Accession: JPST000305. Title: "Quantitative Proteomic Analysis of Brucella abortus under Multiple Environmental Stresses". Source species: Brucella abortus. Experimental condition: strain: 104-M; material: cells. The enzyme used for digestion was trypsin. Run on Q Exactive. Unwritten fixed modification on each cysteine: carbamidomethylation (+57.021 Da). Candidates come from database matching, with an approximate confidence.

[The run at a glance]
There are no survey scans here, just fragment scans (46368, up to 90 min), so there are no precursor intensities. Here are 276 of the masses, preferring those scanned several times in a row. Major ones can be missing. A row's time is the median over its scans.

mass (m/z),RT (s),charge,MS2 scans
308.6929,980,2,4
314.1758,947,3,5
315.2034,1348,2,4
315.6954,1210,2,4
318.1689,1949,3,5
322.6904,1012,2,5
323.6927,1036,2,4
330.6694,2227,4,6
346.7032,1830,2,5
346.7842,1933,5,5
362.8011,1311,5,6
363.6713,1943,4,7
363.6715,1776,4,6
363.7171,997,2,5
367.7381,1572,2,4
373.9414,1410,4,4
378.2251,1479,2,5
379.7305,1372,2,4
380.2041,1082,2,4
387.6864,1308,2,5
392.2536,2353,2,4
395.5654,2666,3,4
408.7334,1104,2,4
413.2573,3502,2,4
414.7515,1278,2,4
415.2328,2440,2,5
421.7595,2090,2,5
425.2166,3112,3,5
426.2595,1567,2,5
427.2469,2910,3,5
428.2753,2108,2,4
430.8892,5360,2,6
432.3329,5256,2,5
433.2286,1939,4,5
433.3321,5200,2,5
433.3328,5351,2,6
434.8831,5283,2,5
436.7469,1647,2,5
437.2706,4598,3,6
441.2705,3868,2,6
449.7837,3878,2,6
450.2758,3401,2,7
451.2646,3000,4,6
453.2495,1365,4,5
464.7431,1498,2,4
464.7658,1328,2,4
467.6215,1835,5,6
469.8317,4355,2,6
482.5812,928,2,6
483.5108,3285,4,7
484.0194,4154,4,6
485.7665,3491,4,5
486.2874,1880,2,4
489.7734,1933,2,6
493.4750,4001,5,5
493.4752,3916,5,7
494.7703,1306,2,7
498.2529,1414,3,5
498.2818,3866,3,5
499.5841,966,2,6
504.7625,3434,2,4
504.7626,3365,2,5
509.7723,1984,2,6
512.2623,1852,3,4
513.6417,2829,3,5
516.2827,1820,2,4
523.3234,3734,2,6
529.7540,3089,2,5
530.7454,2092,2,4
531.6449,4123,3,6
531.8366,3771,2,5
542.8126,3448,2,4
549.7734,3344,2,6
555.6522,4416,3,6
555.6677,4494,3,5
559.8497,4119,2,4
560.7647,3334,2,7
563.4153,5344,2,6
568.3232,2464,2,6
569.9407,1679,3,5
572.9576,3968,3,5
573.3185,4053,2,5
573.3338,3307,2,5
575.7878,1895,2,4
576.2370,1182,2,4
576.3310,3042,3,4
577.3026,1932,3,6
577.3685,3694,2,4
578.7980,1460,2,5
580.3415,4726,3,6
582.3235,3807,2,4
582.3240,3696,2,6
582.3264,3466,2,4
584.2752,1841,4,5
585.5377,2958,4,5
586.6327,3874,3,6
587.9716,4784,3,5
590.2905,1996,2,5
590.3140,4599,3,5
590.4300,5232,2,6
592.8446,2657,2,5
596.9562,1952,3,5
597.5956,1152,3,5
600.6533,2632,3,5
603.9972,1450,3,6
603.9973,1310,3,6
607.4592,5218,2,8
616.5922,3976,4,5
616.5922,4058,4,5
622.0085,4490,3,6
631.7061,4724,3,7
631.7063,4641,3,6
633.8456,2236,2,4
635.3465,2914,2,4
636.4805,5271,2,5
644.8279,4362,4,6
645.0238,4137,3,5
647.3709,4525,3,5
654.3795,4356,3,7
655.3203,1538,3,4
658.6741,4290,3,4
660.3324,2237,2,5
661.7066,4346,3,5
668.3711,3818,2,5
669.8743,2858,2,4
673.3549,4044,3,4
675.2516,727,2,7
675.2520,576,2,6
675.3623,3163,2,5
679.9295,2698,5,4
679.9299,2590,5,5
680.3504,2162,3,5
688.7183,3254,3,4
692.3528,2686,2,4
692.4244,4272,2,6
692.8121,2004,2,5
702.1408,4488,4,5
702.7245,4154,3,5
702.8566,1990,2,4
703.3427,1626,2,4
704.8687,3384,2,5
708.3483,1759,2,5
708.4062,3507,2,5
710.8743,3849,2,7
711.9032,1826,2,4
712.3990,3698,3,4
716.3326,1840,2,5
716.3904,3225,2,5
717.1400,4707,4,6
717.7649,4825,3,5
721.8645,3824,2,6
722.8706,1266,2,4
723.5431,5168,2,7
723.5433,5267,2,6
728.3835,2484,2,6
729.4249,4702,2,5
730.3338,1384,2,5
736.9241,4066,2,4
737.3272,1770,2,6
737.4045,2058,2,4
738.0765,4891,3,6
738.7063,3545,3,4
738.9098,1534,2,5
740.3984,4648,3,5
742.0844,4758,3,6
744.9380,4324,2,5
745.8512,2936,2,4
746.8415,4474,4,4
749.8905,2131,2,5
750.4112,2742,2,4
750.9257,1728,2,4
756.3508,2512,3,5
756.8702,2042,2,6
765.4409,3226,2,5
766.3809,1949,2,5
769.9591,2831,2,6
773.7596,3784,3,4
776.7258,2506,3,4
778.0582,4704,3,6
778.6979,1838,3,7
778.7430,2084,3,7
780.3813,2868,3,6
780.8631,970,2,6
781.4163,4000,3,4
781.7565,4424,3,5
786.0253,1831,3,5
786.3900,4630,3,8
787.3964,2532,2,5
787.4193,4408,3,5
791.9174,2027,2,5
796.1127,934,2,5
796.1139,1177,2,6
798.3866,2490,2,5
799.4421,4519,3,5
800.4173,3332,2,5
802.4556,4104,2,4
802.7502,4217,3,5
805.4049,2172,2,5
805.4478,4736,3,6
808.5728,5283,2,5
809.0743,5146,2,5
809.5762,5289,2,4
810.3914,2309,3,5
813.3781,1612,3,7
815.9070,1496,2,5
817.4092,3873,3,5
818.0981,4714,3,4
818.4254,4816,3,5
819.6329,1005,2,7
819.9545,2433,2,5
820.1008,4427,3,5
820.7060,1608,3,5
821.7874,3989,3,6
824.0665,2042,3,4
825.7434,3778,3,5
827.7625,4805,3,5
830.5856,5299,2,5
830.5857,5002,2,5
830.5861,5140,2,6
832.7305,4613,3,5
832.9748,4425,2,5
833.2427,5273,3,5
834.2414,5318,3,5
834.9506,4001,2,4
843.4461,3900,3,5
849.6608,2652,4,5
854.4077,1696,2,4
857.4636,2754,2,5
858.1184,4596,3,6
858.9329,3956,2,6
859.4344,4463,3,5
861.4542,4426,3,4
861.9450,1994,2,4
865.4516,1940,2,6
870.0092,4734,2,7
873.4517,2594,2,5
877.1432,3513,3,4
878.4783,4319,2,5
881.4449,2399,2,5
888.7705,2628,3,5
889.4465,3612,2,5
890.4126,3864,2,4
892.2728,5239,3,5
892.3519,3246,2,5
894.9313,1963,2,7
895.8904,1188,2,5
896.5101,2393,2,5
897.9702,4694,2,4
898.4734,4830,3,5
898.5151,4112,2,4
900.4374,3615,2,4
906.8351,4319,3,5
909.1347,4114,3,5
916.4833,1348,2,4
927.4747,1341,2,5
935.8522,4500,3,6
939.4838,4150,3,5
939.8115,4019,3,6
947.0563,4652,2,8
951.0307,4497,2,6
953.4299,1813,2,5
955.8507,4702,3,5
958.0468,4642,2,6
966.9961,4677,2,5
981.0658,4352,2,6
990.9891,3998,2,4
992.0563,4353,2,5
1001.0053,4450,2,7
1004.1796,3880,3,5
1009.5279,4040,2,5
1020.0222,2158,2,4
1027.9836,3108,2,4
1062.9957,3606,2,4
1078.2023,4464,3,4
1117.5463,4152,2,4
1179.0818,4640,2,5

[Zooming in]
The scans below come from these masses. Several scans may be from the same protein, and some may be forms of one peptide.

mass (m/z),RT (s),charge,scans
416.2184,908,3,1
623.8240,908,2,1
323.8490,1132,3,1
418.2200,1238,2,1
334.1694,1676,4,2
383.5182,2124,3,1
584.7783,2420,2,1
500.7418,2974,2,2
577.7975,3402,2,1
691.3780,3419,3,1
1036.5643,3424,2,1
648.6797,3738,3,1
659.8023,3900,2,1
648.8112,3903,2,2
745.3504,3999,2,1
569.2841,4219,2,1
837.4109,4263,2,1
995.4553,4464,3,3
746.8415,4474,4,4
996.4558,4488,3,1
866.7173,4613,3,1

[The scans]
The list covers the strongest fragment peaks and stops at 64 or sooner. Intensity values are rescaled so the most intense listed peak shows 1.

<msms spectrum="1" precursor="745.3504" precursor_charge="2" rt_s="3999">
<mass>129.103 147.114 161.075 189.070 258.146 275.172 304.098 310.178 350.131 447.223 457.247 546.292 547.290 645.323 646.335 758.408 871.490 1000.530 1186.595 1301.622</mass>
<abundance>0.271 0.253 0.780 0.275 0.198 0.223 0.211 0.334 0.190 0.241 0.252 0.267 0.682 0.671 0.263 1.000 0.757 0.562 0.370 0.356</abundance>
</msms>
Annotated peaks:
147.114 y1
310.178 y2
457.247 y3
645.323 y5
758.408 y6
871.490 y7
1000.530 y8
1186.595 y10
1301.622 y11
189.070 b2
304.098 b3
129.103 y1-H2O
161.075 a2
Possible peptides:
1. GMDGEEILSTFYK, probability 99%

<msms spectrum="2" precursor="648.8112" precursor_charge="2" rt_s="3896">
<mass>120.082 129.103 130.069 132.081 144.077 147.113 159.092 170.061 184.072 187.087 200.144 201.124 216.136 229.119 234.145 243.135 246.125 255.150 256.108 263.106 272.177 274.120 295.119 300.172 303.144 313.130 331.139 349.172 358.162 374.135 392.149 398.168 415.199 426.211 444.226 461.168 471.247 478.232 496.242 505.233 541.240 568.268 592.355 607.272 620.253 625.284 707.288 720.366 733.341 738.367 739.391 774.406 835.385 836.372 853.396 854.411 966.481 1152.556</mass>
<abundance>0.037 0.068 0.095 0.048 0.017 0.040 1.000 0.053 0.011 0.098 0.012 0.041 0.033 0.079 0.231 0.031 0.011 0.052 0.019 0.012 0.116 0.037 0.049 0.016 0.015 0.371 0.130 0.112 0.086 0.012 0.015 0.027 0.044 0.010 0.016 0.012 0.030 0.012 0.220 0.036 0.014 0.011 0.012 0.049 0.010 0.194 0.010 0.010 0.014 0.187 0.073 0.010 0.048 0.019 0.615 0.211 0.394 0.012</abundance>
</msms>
Annotated peaks:
147.113 y1
234.145 y2
349.172 y3
496.242 y4
625.284 y5
738.367 y6
853.396 y7
966.481 y8
1152.556 y9
331.139 b3
444.226 b4
129.103 y1-H2O
216.136 y2-H2O
478.232 y4-H2O
607.272 y5-H2O
835.385 y7-H2O
836.372 y7-NH3
568.268 y9-NH3++
313.130 b3-H2O
426.211 b4-H2O
541.240 b5-H2O
303.144 a3
201.124 int. LD-CO
229.119 int. LD
243.135 int. IE
246.125 int. SW-CO
256.108 int. SW-H2O
263.106 int. FD
272.177 int. WL-CO
274.120 int. SW
300.172 int. WL
358.162 int. DIE
374.135 int. EFD-H2O
392.149 int. EFD
415.199 int. WLD
471.247 int. LDIE
505.233 int. DIEF
120.082 imm(F)
159.092 imm(W)
Possible peptides:
1. GSWLDIEFDSK, probability 99%

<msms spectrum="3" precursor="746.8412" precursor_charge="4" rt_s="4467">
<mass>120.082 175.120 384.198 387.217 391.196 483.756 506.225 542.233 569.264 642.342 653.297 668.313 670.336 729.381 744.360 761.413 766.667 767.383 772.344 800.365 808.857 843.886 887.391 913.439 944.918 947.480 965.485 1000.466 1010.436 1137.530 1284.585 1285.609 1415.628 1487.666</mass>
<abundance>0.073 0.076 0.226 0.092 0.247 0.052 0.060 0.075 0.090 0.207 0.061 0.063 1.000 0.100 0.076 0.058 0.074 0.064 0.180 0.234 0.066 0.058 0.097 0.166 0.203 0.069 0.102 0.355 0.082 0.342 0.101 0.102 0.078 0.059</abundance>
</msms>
Annotated peaks:
175.120 y1
391.196 y3
506.225 y4
653.297 y5
800.365 y6
913.439 y7
1000.466 y8
1137.530 y9
569.264 y9++
1284.585 y10
1415.628 y11
843.886 y14++
887.391 y15++
944.918 y16++
1010.436 y17++
772.344 y20+++
387.217 b3
670.336 b6
767.383 b7
384.198 b7++
965.485 b9
947.480 b9-H2O
642.342 a6
542.233 int. PPTMD
120.082 imm(F)
Possible peptides:
1. VMRPGEPPTMDSAEAMFHSLFFDSER, probability 99%

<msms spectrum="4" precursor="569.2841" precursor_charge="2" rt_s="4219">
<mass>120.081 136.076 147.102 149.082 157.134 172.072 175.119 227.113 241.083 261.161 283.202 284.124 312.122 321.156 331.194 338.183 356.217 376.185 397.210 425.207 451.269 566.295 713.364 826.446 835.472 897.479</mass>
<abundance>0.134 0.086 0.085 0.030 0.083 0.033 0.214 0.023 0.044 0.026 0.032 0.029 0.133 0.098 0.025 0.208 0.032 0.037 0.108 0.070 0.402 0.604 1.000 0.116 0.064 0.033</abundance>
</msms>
Annotated peaks:
175.119 y1
338.183 y2
451.269 y3
566.295 y4
713.364 y5
826.446 y6
897.479 y7
241.083 b2
312.122 b3
425.207 b4
321.156 y2-NH3
284.124 a3
397.210 a4
261.161 int. LF
376.185 int. LFD
120.081 imm(F)
136.076 imm(Y)
Possible peptides:
1. (-17.03)-QEALFDIYR, probability 99%

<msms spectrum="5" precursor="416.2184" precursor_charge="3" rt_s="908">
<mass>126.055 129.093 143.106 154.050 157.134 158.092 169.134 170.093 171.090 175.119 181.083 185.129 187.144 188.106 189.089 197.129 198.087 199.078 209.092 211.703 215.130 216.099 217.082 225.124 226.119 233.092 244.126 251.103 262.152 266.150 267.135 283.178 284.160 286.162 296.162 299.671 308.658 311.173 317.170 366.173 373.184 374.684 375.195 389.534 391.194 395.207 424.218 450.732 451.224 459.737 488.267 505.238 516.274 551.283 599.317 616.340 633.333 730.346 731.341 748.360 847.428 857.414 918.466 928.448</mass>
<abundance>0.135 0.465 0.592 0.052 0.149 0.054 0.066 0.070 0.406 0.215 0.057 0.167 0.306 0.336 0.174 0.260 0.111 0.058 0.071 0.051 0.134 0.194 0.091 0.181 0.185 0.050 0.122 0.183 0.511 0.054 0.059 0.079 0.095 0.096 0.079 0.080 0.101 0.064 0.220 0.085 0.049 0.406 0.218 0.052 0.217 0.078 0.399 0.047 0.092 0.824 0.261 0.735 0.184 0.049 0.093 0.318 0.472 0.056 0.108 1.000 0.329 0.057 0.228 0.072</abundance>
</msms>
Annotated peaks:
175.119 y1
262.152 y2
391.194 y3
505.238 y4
633.333 y5
317.170 y5++
748.360 y6
374.684 y6++
847.428 y7
424.218 y7++
918.466 y8
459.737 y8++
516.274 y9++
216.099 b2
158.092 y1-NH3
373.184 y3-H2O
308.658 y5-NH3++
730.346 y6-H2O
731.341 y6-NH3
366.173 y6-NH3++
450.732 y8-H2O++
451.224 y8-NH3++
198.087 b2-H2O
311.173 b3-H2O
188.106 a2
157.134 int. LA-CO
185.129 int. LA
189.089 int. ES-CO
217.082 int. ES
Possible peptides:
1. NTLAVDKNESR, probability 99%

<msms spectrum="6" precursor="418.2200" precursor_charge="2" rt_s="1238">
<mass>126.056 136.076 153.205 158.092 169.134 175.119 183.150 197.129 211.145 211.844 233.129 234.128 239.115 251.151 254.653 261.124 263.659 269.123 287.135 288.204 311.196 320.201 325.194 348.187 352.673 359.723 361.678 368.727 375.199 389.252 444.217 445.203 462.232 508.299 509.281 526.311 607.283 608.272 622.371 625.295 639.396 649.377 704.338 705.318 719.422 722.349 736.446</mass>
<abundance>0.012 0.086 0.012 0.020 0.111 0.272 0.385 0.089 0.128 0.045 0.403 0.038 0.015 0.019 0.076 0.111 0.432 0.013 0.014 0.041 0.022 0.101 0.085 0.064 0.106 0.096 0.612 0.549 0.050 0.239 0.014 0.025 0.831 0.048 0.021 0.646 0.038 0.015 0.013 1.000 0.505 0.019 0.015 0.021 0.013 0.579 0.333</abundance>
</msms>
Annotated peaks:
175.119 y1
375.199 y3
462.232 y4
625.295 y5
722.349 y6
361.678 y6++
211.145 b2
158.092 y1-NH3
287.135 y2-NH3
444.217 y4-H2O
445.203 y4-NH3
607.283 y5-H2O
608.272 y5-NH3
704.338 y6-H2O
705.318 y6-NH3
352.673 y6-H2O++
183.150 a2
233.129 int. PY-CO
261.124 int. PY
136.076 imm(Y)
Possible peptides:
1. IPYSAER, probability 99%
Likely co-fragmented peptide: VPLHTLR, 2+, precursor 418.26. Ions: b2 197.129, y2 288.204, y3 389.252, y4 526.311, y5 639.396, y6 736.446

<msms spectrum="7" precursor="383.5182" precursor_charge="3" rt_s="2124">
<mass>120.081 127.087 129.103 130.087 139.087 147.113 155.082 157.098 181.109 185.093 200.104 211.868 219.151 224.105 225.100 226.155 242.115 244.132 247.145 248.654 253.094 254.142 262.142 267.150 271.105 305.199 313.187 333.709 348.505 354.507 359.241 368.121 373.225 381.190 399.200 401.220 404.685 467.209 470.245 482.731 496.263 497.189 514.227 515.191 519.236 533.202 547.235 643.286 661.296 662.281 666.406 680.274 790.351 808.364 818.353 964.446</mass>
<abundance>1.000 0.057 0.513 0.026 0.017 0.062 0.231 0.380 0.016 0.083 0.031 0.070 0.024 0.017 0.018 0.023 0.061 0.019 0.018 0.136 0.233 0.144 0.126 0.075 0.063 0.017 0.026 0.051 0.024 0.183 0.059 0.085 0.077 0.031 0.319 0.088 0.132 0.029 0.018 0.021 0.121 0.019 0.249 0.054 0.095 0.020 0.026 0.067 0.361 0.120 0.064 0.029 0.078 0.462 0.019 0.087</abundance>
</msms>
Annotated peaks:
147.113 y1
262.142 y2
399.200 y3
200.104 y3++
514.227 y4
661.296 y5
808.364 y6
404.685 y6++
482.731 y8++
354.507 y9+++
185.093 b2
242.115 b3
129.103 y1-H2O
130.087 y1-NH3
244.132 y2-H2O
381.190 y3-H2O
643.286 y5-H2O
790.351 y6-H2O
224.105 b3-H2O
470.245 b5-H2O
157.098 a2
127.087 int. PG-CO
155.082 int. PG
219.151 int. VF-CO
225.100 int. DH-CO
247.145 int. VF
253.094 int. DH
368.121 int. DHD
401.220 int. PGVF
515.191 int. FDHD
547.235 int. FFDH
120.081 imm(F)
Possible peptides:
1. SPGVFFDHDK, probability 99%

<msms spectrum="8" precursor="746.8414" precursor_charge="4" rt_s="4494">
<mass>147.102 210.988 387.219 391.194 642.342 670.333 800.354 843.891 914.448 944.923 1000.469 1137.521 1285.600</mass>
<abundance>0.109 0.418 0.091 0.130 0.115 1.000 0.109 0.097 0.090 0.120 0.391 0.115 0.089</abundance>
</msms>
Same precursor as scan 3 and at about the same time. Recurring here: scan 3's b3, b6, y3, y6, y8, y9, y14++ and y16++.
Annotated peaks:
391.194 y3
800.354 y6
1000.469 y8
1137.521 y9
843.891 y14++
944.923 y16++
387.219 b3
670.333 b6
642.342 a6
Possible peptides:
1. VMRPGEPPTMDSAEAMFHSLFFDSER, probability 90%

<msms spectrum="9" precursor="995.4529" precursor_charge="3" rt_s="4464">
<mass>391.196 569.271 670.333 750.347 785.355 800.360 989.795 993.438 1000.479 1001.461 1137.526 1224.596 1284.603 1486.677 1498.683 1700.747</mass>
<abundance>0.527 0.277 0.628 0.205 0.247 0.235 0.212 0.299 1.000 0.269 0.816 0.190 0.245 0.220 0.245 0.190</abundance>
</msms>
The same neutral mass as scan 8, in a different charge state. Recurring here: that scan's b6, y3, y6, y8 and y9.
Annotated peaks:
391.196 y3
800.360 y6
1000.479 y8
1137.526 y9
569.271 y9++
1284.603 y10
1486.677 y12
670.333 b6
1498.683 b14
785.355 b15++
1700.747 b16
Possible peptides:
1. VMRPGEPPTMDSAEAMFHSLFFDSER, probability 90%

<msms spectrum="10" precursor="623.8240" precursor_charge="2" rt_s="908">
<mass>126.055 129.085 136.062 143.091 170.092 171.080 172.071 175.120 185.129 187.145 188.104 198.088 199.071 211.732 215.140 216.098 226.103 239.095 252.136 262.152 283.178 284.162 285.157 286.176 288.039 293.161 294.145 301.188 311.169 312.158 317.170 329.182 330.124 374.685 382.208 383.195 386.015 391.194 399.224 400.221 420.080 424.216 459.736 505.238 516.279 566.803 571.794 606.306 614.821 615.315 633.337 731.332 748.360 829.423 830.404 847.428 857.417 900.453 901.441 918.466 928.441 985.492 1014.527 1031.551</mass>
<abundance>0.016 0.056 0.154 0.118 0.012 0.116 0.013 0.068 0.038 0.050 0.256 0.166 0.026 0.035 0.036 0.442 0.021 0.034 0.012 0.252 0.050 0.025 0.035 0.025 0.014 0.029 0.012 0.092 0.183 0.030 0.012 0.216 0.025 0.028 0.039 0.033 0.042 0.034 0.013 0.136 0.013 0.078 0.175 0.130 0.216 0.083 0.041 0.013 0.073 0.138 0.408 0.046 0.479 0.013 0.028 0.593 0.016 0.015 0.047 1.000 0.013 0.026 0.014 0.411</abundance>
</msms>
Same neutral mass as scan 5, in a different charge state and at about the same time. The peaks in common include scan 5's y5++, y6, y6++, y7, y7++, y8, y8++ and y9++.
Annotated peaks:
175.120 y1
262.152 y2
391.194 y3
505.238 y4
633.337 y5
317.170 y5++
748.360 y6
374.685 y6++
847.428 y7
424.216 y7++
918.466 y8
459.736 y8++
1031.551 y9
516.279 y9++
566.803 y10++
216.098 b2
329.182 b3
400.221 b4
985.492 b9
731.332 y6-NH3
829.423 y7-H2O
830.404 y7-NH3
900.453 y8-H2O
901.441 y8-NH3
1014.527 y9-NH3
198.088 b2-H2O
199.071 b2-NH3
311.169 b3-H2O
312.158 b3-NH3
382.208 b4-H2O
383.195 b4-NH3
188.104 a2
301.188 a3
614.821 p-H2O++
615.315 p-NH3++
185.129 int. LA
187.145 int. TL-CO
215.140 int. TL
286.176 int. TLA
399.224 int. LAVD
Possible peptides:
1. NTLAVDKNESR, probability 99%

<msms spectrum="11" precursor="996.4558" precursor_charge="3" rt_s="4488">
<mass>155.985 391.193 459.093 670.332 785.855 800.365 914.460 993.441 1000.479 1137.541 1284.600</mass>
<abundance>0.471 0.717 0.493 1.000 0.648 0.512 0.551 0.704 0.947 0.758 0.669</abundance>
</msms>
Annotated peaks:
391.193 y3
800.365 y6
1000.479 y8
1137.541 y9
1284.600 y10
670.332 b6
Possible peptides:
1. VMRPGEPPTMDSAEAMFHSLFFDSER as its M+3 isotope, probability 60%

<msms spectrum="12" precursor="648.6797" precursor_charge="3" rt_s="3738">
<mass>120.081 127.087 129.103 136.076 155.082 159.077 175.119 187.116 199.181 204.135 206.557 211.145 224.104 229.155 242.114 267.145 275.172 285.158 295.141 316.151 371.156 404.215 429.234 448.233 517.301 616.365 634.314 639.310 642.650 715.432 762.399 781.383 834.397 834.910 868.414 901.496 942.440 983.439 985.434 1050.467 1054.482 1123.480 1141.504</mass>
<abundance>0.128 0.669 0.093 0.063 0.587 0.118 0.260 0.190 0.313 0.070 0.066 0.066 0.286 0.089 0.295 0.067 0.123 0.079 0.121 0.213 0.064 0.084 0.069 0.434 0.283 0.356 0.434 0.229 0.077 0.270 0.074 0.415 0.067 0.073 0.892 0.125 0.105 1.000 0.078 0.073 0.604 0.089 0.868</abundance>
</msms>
Annotated peaks:
204.135 y2
275.172 y3
404.215 y4
517.301 y5
616.365 y6
715.432 y7
901.496 y9
429.234 b4
129.103 y1-H2O
199.181 a2
Possible peptides:
1. IISDLVDADTGEVVLEAGK, probability 90%
Likely co-fragmented peptide: GPSADSFWSWR, 2+, precursor 648.30. Ions: b2 155.082, y1 175.119, b3 242.114, y3 448.233, y4 634.314, y5 781.383, y6 868.414, y7 983.439, y8 1054.482, y9 1141.504

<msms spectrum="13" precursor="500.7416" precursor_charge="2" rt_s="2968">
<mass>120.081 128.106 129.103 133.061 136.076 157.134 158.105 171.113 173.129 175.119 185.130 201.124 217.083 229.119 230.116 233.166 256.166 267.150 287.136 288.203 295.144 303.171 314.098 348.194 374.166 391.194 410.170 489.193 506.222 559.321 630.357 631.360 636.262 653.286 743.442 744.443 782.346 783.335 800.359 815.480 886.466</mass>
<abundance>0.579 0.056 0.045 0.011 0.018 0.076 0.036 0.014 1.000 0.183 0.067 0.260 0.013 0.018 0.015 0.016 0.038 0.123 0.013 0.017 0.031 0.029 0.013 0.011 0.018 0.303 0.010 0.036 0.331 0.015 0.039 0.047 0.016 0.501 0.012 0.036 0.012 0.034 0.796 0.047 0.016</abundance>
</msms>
Relative to scan 3, the neutral mass is about 1983.87 Da lighter. Shared peaks include that scan's y1, y3, y4, y5 and y6.
Annotated peaks:
175.119 y1
391.194 y3
506.222 y4
653.286 y5
800.359 y6
201.124 b2
348.194 b3
287.136 y2-NH3
374.166 y3-NH3
489.193 y4-NH3
636.262 y5-NH3
782.346 y6-H2O
783.335 y6-NH3
173.129 a2
217.083 int. SE
267.150 int. FF-CO
295.144 int. FF
410.170 int. FFD
120.081 imm(F)
Possible peptides:
1. SLFFDSER, probability 99%

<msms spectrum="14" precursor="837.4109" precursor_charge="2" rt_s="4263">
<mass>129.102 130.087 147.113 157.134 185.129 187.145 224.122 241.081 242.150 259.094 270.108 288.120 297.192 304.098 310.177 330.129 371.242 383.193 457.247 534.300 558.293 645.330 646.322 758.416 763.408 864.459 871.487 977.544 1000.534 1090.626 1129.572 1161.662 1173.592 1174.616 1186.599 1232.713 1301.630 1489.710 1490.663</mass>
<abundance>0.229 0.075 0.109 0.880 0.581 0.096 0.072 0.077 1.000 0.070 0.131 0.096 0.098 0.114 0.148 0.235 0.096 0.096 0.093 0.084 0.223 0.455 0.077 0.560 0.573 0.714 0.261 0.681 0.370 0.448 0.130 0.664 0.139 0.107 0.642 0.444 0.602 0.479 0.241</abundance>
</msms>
Compared with scan 1, this peptide measures about 184.12 Da heavier. Shared peaks include that scan's y2, y3, y5, y6, y7, y8, y10 and y11.
Annotated peaks:
147.113 y1
310.177 y2
457.247 y3
558.293 y4
645.330 y5
758.416 y6
871.487 y7
1000.534 y8
1129.572 y9
1186.599 y10
1301.630 y11
1489.710 y13
185.129 b2
242.150 b3
129.102 y1-H2O
130.087 y1-NH3
157.134 a2
241.081 int. EE-H2O
259.094 int. EE
304.098 int. GMD
Possible peptides:
1. ALGMDGEEILSTFYK, probability 99%

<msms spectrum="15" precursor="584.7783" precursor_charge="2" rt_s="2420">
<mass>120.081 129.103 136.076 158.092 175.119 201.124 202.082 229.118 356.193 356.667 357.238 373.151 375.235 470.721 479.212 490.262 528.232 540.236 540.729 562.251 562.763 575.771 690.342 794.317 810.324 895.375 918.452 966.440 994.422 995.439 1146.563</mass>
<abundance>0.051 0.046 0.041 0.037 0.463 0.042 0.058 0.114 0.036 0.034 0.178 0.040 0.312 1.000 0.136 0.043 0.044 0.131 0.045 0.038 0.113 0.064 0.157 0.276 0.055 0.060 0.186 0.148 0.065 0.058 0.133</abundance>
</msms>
Annotated peaks:
175.119 y1
375.235 y3
490.262 y4
690.342 y6
470.721 y8++
528.232 y9++
229.118 b2
479.212 b4
794.317 b7
158.092 y1-NH3
810.324 y7-NH3
201.124 a2
575.771 p-H2O++
Possible peptides:
1. LDLDAEDTVR with a sodium ion in place of a proton (+21.982 Da) (unlocalised), probability 90%

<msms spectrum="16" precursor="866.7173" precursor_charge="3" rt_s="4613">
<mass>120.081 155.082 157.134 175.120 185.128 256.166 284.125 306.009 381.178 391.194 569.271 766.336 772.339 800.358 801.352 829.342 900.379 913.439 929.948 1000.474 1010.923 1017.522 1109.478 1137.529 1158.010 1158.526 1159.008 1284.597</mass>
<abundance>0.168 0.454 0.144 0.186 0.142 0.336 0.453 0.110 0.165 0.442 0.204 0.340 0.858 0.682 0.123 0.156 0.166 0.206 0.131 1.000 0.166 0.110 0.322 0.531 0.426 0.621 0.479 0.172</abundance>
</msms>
Compared with scan 3, the neutral mass is about 386.21 Da lighter. The peaks in common include scan 3's y3, y6, y7, y8, y9, y9++, y10 and y20+++. Moved by the same mass: scan 3's b6 to 284.125 (b3 here), b7 to 381.178 (b4 here).
Annotated peaks:
175.120 y1
391.194 y3
800.358 y6
913.439 y7
1000.474 y8
1137.529 y9
569.271 y9++
1284.597 y10
1109.478 y19++
1158.010 y20++
772.339 y20+++
155.082 b2
284.125 b3
381.178 b4
120.081 imm(F)
Possible peptides:
1. PGEPPTMDSAEAMFHSLFFDSER, probability 90%

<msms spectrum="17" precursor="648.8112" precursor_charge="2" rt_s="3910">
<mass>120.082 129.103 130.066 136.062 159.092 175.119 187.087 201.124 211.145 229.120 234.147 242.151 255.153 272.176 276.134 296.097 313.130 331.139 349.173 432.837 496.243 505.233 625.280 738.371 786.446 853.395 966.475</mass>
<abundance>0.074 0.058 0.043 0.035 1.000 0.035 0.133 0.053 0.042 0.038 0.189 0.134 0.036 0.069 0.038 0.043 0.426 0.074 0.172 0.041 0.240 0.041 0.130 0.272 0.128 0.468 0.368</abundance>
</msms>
The same precursor as scan 2 and at about the same time. Recurring here: scan 2's b3, y2, y3, y4, y5, y6, y7 and y8.
Annotated peaks:
234.147 y2
349.173 y3
496.243 y4
625.280 y5
738.371 y6
853.395 y7
966.475 y8
331.139 b3
129.103 y1-H2O
313.130 b3-H2O
201.124 int. LD-CO
229.120 int. LD
505.233 int. DIEF
120.082 imm(F)
159.092 imm(W)
Possible peptides:
1. GSWLDIEFDSK, probability 99%

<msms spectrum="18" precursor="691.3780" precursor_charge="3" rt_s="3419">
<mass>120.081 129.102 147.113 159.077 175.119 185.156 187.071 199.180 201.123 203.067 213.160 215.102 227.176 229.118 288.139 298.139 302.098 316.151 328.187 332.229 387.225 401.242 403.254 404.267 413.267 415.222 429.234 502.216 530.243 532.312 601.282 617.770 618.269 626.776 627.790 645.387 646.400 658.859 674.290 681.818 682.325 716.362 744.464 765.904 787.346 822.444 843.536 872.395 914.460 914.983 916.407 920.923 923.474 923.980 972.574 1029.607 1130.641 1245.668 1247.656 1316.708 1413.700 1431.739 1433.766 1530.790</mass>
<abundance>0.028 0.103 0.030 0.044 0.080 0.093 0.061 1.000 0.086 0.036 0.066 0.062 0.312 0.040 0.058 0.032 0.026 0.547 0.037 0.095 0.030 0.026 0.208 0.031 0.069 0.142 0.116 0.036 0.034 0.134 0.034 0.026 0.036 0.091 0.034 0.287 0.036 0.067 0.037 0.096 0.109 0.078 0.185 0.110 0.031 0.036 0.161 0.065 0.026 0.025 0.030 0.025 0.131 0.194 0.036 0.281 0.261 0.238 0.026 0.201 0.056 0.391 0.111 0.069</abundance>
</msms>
Against scan 12, the neutral mass is about 128.09 Da heavier. Recurring here: scan 12's b4. Moved by the same mass: scan 12's y2 to 332.229 (y3 here), y4 to 532.312 (y5 here), y5 to 645.387 (y6 here), y6 to 744.464 (y7 here), y7 to 843.536 (y8 here).
Annotated peaks:
147.113 y1
332.229 y3
532.312 y5
645.387 y6
744.464 y7
843.536 y8
972.574 y9
1029.607 y10
1130.641 y11
1245.668 y12
1316.708 y13
658.859 y13++
1431.739 y14
716.362 y14++
1530.790 y15
765.904 y15++
822.444 y16++
923.474 y18++
227.176 b2
429.234 b4
129.102 y1-H2O
413.267 y8-H2O++
1413.700 y14-H2O
914.460 y18-H2O++
199.180 a2
401.242 a4
159.077 int. TG
187.071 int. DA
201.123 int. IS
203.067 int. SD
213.160 int. LV
215.102 int. VD
229.118 int. DL
298.139 int. ISD-H2O
302.098 int. DAD
316.151 int. ISD
328.187 int. DLV
415.222 int. SDLV
923.980 y18++ 13C
Possible peptides:
1. IISDLVDADTGEVVLEAGKK, probability 99%

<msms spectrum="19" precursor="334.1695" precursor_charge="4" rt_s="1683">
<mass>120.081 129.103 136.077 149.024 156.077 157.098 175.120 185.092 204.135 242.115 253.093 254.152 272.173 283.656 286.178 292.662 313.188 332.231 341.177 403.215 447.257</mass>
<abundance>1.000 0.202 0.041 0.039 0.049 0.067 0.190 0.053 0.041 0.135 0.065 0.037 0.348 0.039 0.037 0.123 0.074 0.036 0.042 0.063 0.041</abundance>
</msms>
Against scan 7, the neutral mass is about 185.12 Da heavier. Recurring here: that scan's b2 and b3. Moved by the same mass, divided by the ion's charge: scan 7's y1 to 332.231 (y3 here), y2 to 447.257 (y4 here), y3++ to 292.662 (y5++ here).
Annotated peaks:
204.135 y2
332.231 y3
447.257 y4
292.662 y5++
185.092 b2
242.115 b3
129.103 y1-H2O
283.656 y5-H2O++
157.098 a2
253.093 int. DH
254.152 int. PGV
120.081 imm(F)
Possible peptides:
1. SPGVFFDHDKGK, probability 99%

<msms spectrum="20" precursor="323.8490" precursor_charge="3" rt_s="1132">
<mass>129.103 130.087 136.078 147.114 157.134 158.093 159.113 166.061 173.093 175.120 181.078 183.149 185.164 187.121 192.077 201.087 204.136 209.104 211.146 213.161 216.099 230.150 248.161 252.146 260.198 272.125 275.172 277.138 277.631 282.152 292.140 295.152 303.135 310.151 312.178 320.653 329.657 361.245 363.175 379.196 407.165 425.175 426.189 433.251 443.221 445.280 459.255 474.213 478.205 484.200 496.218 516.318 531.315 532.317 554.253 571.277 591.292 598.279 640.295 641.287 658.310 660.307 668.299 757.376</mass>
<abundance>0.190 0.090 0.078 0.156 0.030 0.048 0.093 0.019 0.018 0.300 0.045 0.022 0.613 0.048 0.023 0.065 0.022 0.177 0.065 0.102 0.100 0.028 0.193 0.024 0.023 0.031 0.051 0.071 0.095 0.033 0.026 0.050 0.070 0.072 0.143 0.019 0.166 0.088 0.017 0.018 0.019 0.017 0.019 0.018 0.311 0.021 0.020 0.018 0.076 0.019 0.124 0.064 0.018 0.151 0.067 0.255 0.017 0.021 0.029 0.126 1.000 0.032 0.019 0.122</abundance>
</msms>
Annotated peaks:
175.120 y1
312.178 y2
443.221 y3
571.277 y4
658.310 y5
329.657 y5++
757.376 y6
379.196 y6++
213.161 b2
158.093 y1-NH3
295.152 y2-NH3
426.189 y3-NH3
554.253 y4-NH3
277.631 y4-NH3++
640.295 y5-H2O
641.287 y5-NH3
320.653 y5-H2O++
185.164 a2
216.099 int. SQ
484.200 int. SQMH
Possible peptides:
1. VIVSQMHR, probability 99%

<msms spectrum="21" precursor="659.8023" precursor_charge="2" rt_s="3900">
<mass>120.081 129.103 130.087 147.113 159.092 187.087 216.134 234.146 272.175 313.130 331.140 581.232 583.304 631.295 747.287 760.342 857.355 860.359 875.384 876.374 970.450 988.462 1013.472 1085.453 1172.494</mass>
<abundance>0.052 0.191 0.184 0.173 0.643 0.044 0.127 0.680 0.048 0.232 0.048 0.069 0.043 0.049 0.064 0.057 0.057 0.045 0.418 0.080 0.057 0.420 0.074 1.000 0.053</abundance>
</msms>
Against scan 2, the neutral mass is about 21.98 Da heavier. Recurring here: scan 2's b3, y1 and y2. Shifted by that mass: that scan's y6 to 760.342, y7 to 875.384, y8 to 988.462.
Annotated peaks:
147.113 y1
234.146 y2
760.342 y6
875.384 y7
988.462 y8
631.295 y10++
331.140 b3
1085.453 b9
1172.494 b10
129.103 y1-H2O
130.087 y1-NH3
216.134 y2-H2O
857.355 y7-H2O
970.450 y8-H2O
313.130 b3-H2O
120.081 imm(F)
159.092 imm(W)
Possible peptides:
1. GSWLDIEFDSK with a sodium ion in place of a proton (+21.982 Da); the site is not settled, probability 90%

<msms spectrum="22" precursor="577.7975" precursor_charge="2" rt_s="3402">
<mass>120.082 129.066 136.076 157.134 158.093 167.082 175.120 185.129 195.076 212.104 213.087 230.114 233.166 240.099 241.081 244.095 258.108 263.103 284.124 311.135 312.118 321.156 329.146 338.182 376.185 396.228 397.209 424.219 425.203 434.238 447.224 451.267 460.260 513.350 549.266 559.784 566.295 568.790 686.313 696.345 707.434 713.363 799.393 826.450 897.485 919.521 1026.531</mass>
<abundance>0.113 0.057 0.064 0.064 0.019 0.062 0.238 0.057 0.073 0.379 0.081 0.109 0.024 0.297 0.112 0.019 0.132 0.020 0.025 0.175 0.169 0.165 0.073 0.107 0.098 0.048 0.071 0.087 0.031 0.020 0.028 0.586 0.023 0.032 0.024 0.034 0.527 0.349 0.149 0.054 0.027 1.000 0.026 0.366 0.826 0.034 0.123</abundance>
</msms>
Relative to scan 4, the neutral mass is about 17.03 Da heavier. Shared peaks include scan 4's y1, y2, y3, y4, y5, y6 and y7. Moved by the same mass: scan 4's b2 to 258.108, b3 to 329.146.
Annotated peaks:
175.120 y1
338.182 y2
451.267 y3
566.295 y4
713.363 y5
826.450 y6
897.485 y7
1026.531 y8
258.108 b2
329.146 b3
158.093 y1-NH3
321.156 y2-NH3
434.238 y3-NH3
549.266 y4-NH3
240.099 b2-H2O
241.081 b2-NH3
311.135 b3-H2O
312.118 b3-NH3
424.219 b4-H2O
425.203 b4-NH3
686.313 b6-H2O
799.393 b7-H2O
230.114 a2
568.790 p-H2O++
157.134 int. AL-CO
185.129 int. AL
263.103 int. FD
376.185 int. LFD
447.224 int. ALFD
120.082 imm(F)
136.076 imm(Y)
Possible peptides:
1. QEALFDIYR, probability 99%

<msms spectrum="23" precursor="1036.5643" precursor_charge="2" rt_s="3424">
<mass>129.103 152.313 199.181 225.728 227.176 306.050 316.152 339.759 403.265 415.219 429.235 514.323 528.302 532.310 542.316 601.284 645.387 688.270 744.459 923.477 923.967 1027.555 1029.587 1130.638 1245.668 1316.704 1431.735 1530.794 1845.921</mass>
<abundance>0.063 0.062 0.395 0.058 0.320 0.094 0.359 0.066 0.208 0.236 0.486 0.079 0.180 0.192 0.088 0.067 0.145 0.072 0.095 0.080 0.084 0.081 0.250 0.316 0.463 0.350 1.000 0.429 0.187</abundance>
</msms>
Same neutral mass as scan 18, at another charge and at about the same time. Shared peaks include that scan's y7, y10, y11, y12, y13, y14, y15 and y18++.
Annotated peaks:
403.265 y4
532.310 y5
645.387 y6
744.459 y7
1029.587 y10
1130.638 y11
1245.668 y12
1316.704 y13
1431.735 y14
1530.794 y15
1845.921 y18
923.477 y18++
227.176 b2
429.235 b4
542.316 b5
129.103 y1-H2O
199.181 a2
514.323 a5
1027.555 p-H2O++
316.152 int. ISD
415.219 int. SDLV
Possible peptides:
1. IISDLVDADTGEVVLEAGKK, probability 99%

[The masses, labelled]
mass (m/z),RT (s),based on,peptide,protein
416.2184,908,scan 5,NTLAVDKNESR,rpoB
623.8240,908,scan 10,NTLAVDKNESR,rpoB
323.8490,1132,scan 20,VIVSQMHR,rpoB
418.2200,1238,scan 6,IPYSAER,rpoB
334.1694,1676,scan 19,SPGVFFDHDKGK,rpoB
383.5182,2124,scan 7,SPGVFFDHDK,rpoB
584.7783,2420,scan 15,LDLDAEDTVR + a sodium ion in place of a proton (+21.982 Da) (site open),rpoB
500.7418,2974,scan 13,SLFFDSER,rpoB
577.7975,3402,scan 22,QEALFDIYR,rpoB
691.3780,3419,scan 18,IISDLVDADTGEVVLEAGKK,rpoB
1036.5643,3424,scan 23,IISDLVDADTGEVVLEAGKK,rpoB
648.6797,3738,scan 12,IISDLVDADTGEVVLEAGK,rpoB
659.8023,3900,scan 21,GSWLDIEFDSK with a sodium ion in place of a proton (+21.982 Da) (unlocalised),rpoB
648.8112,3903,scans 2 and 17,GSWLDIEFDSK,rpoB
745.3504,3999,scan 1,GMDGEEILSTFYK,rpoB
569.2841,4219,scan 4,(-17.03)-QEALFDIYR,rpoB
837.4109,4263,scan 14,ALGMDGEEILSTFYK,rpoB
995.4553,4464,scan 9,VMRPGEPPTMDSAEAMFHSLFFDSER,rpoB
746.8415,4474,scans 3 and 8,VMRPGEPPTMDSAEAMFHSLFFDSER,rpoB
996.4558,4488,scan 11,VMRPGEPPTMDSAEAMFHSLFFDSER as its M+3 isotope (uncertain),"rpoB, if the peptide is right"
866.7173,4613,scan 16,PGEPPTMDSAEAMFHSLFFDSER,rpoB

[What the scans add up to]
- Scans 1, 2, 3, 4, 5, 6, 7, 8, 9, 10, 12, 13, 14, 15, 16, 17, 18, 19, 20, 21, 22 and 23: 15 peptides of DNA-directed RNA polymerase subunit beta (rpoB, Q57CP8). These scans cover residues 152-171, 189-199, 220-234, 247-253, 259-278, 359-404 and 419-428 of its 1377 residues. Scan 11 may belong here too.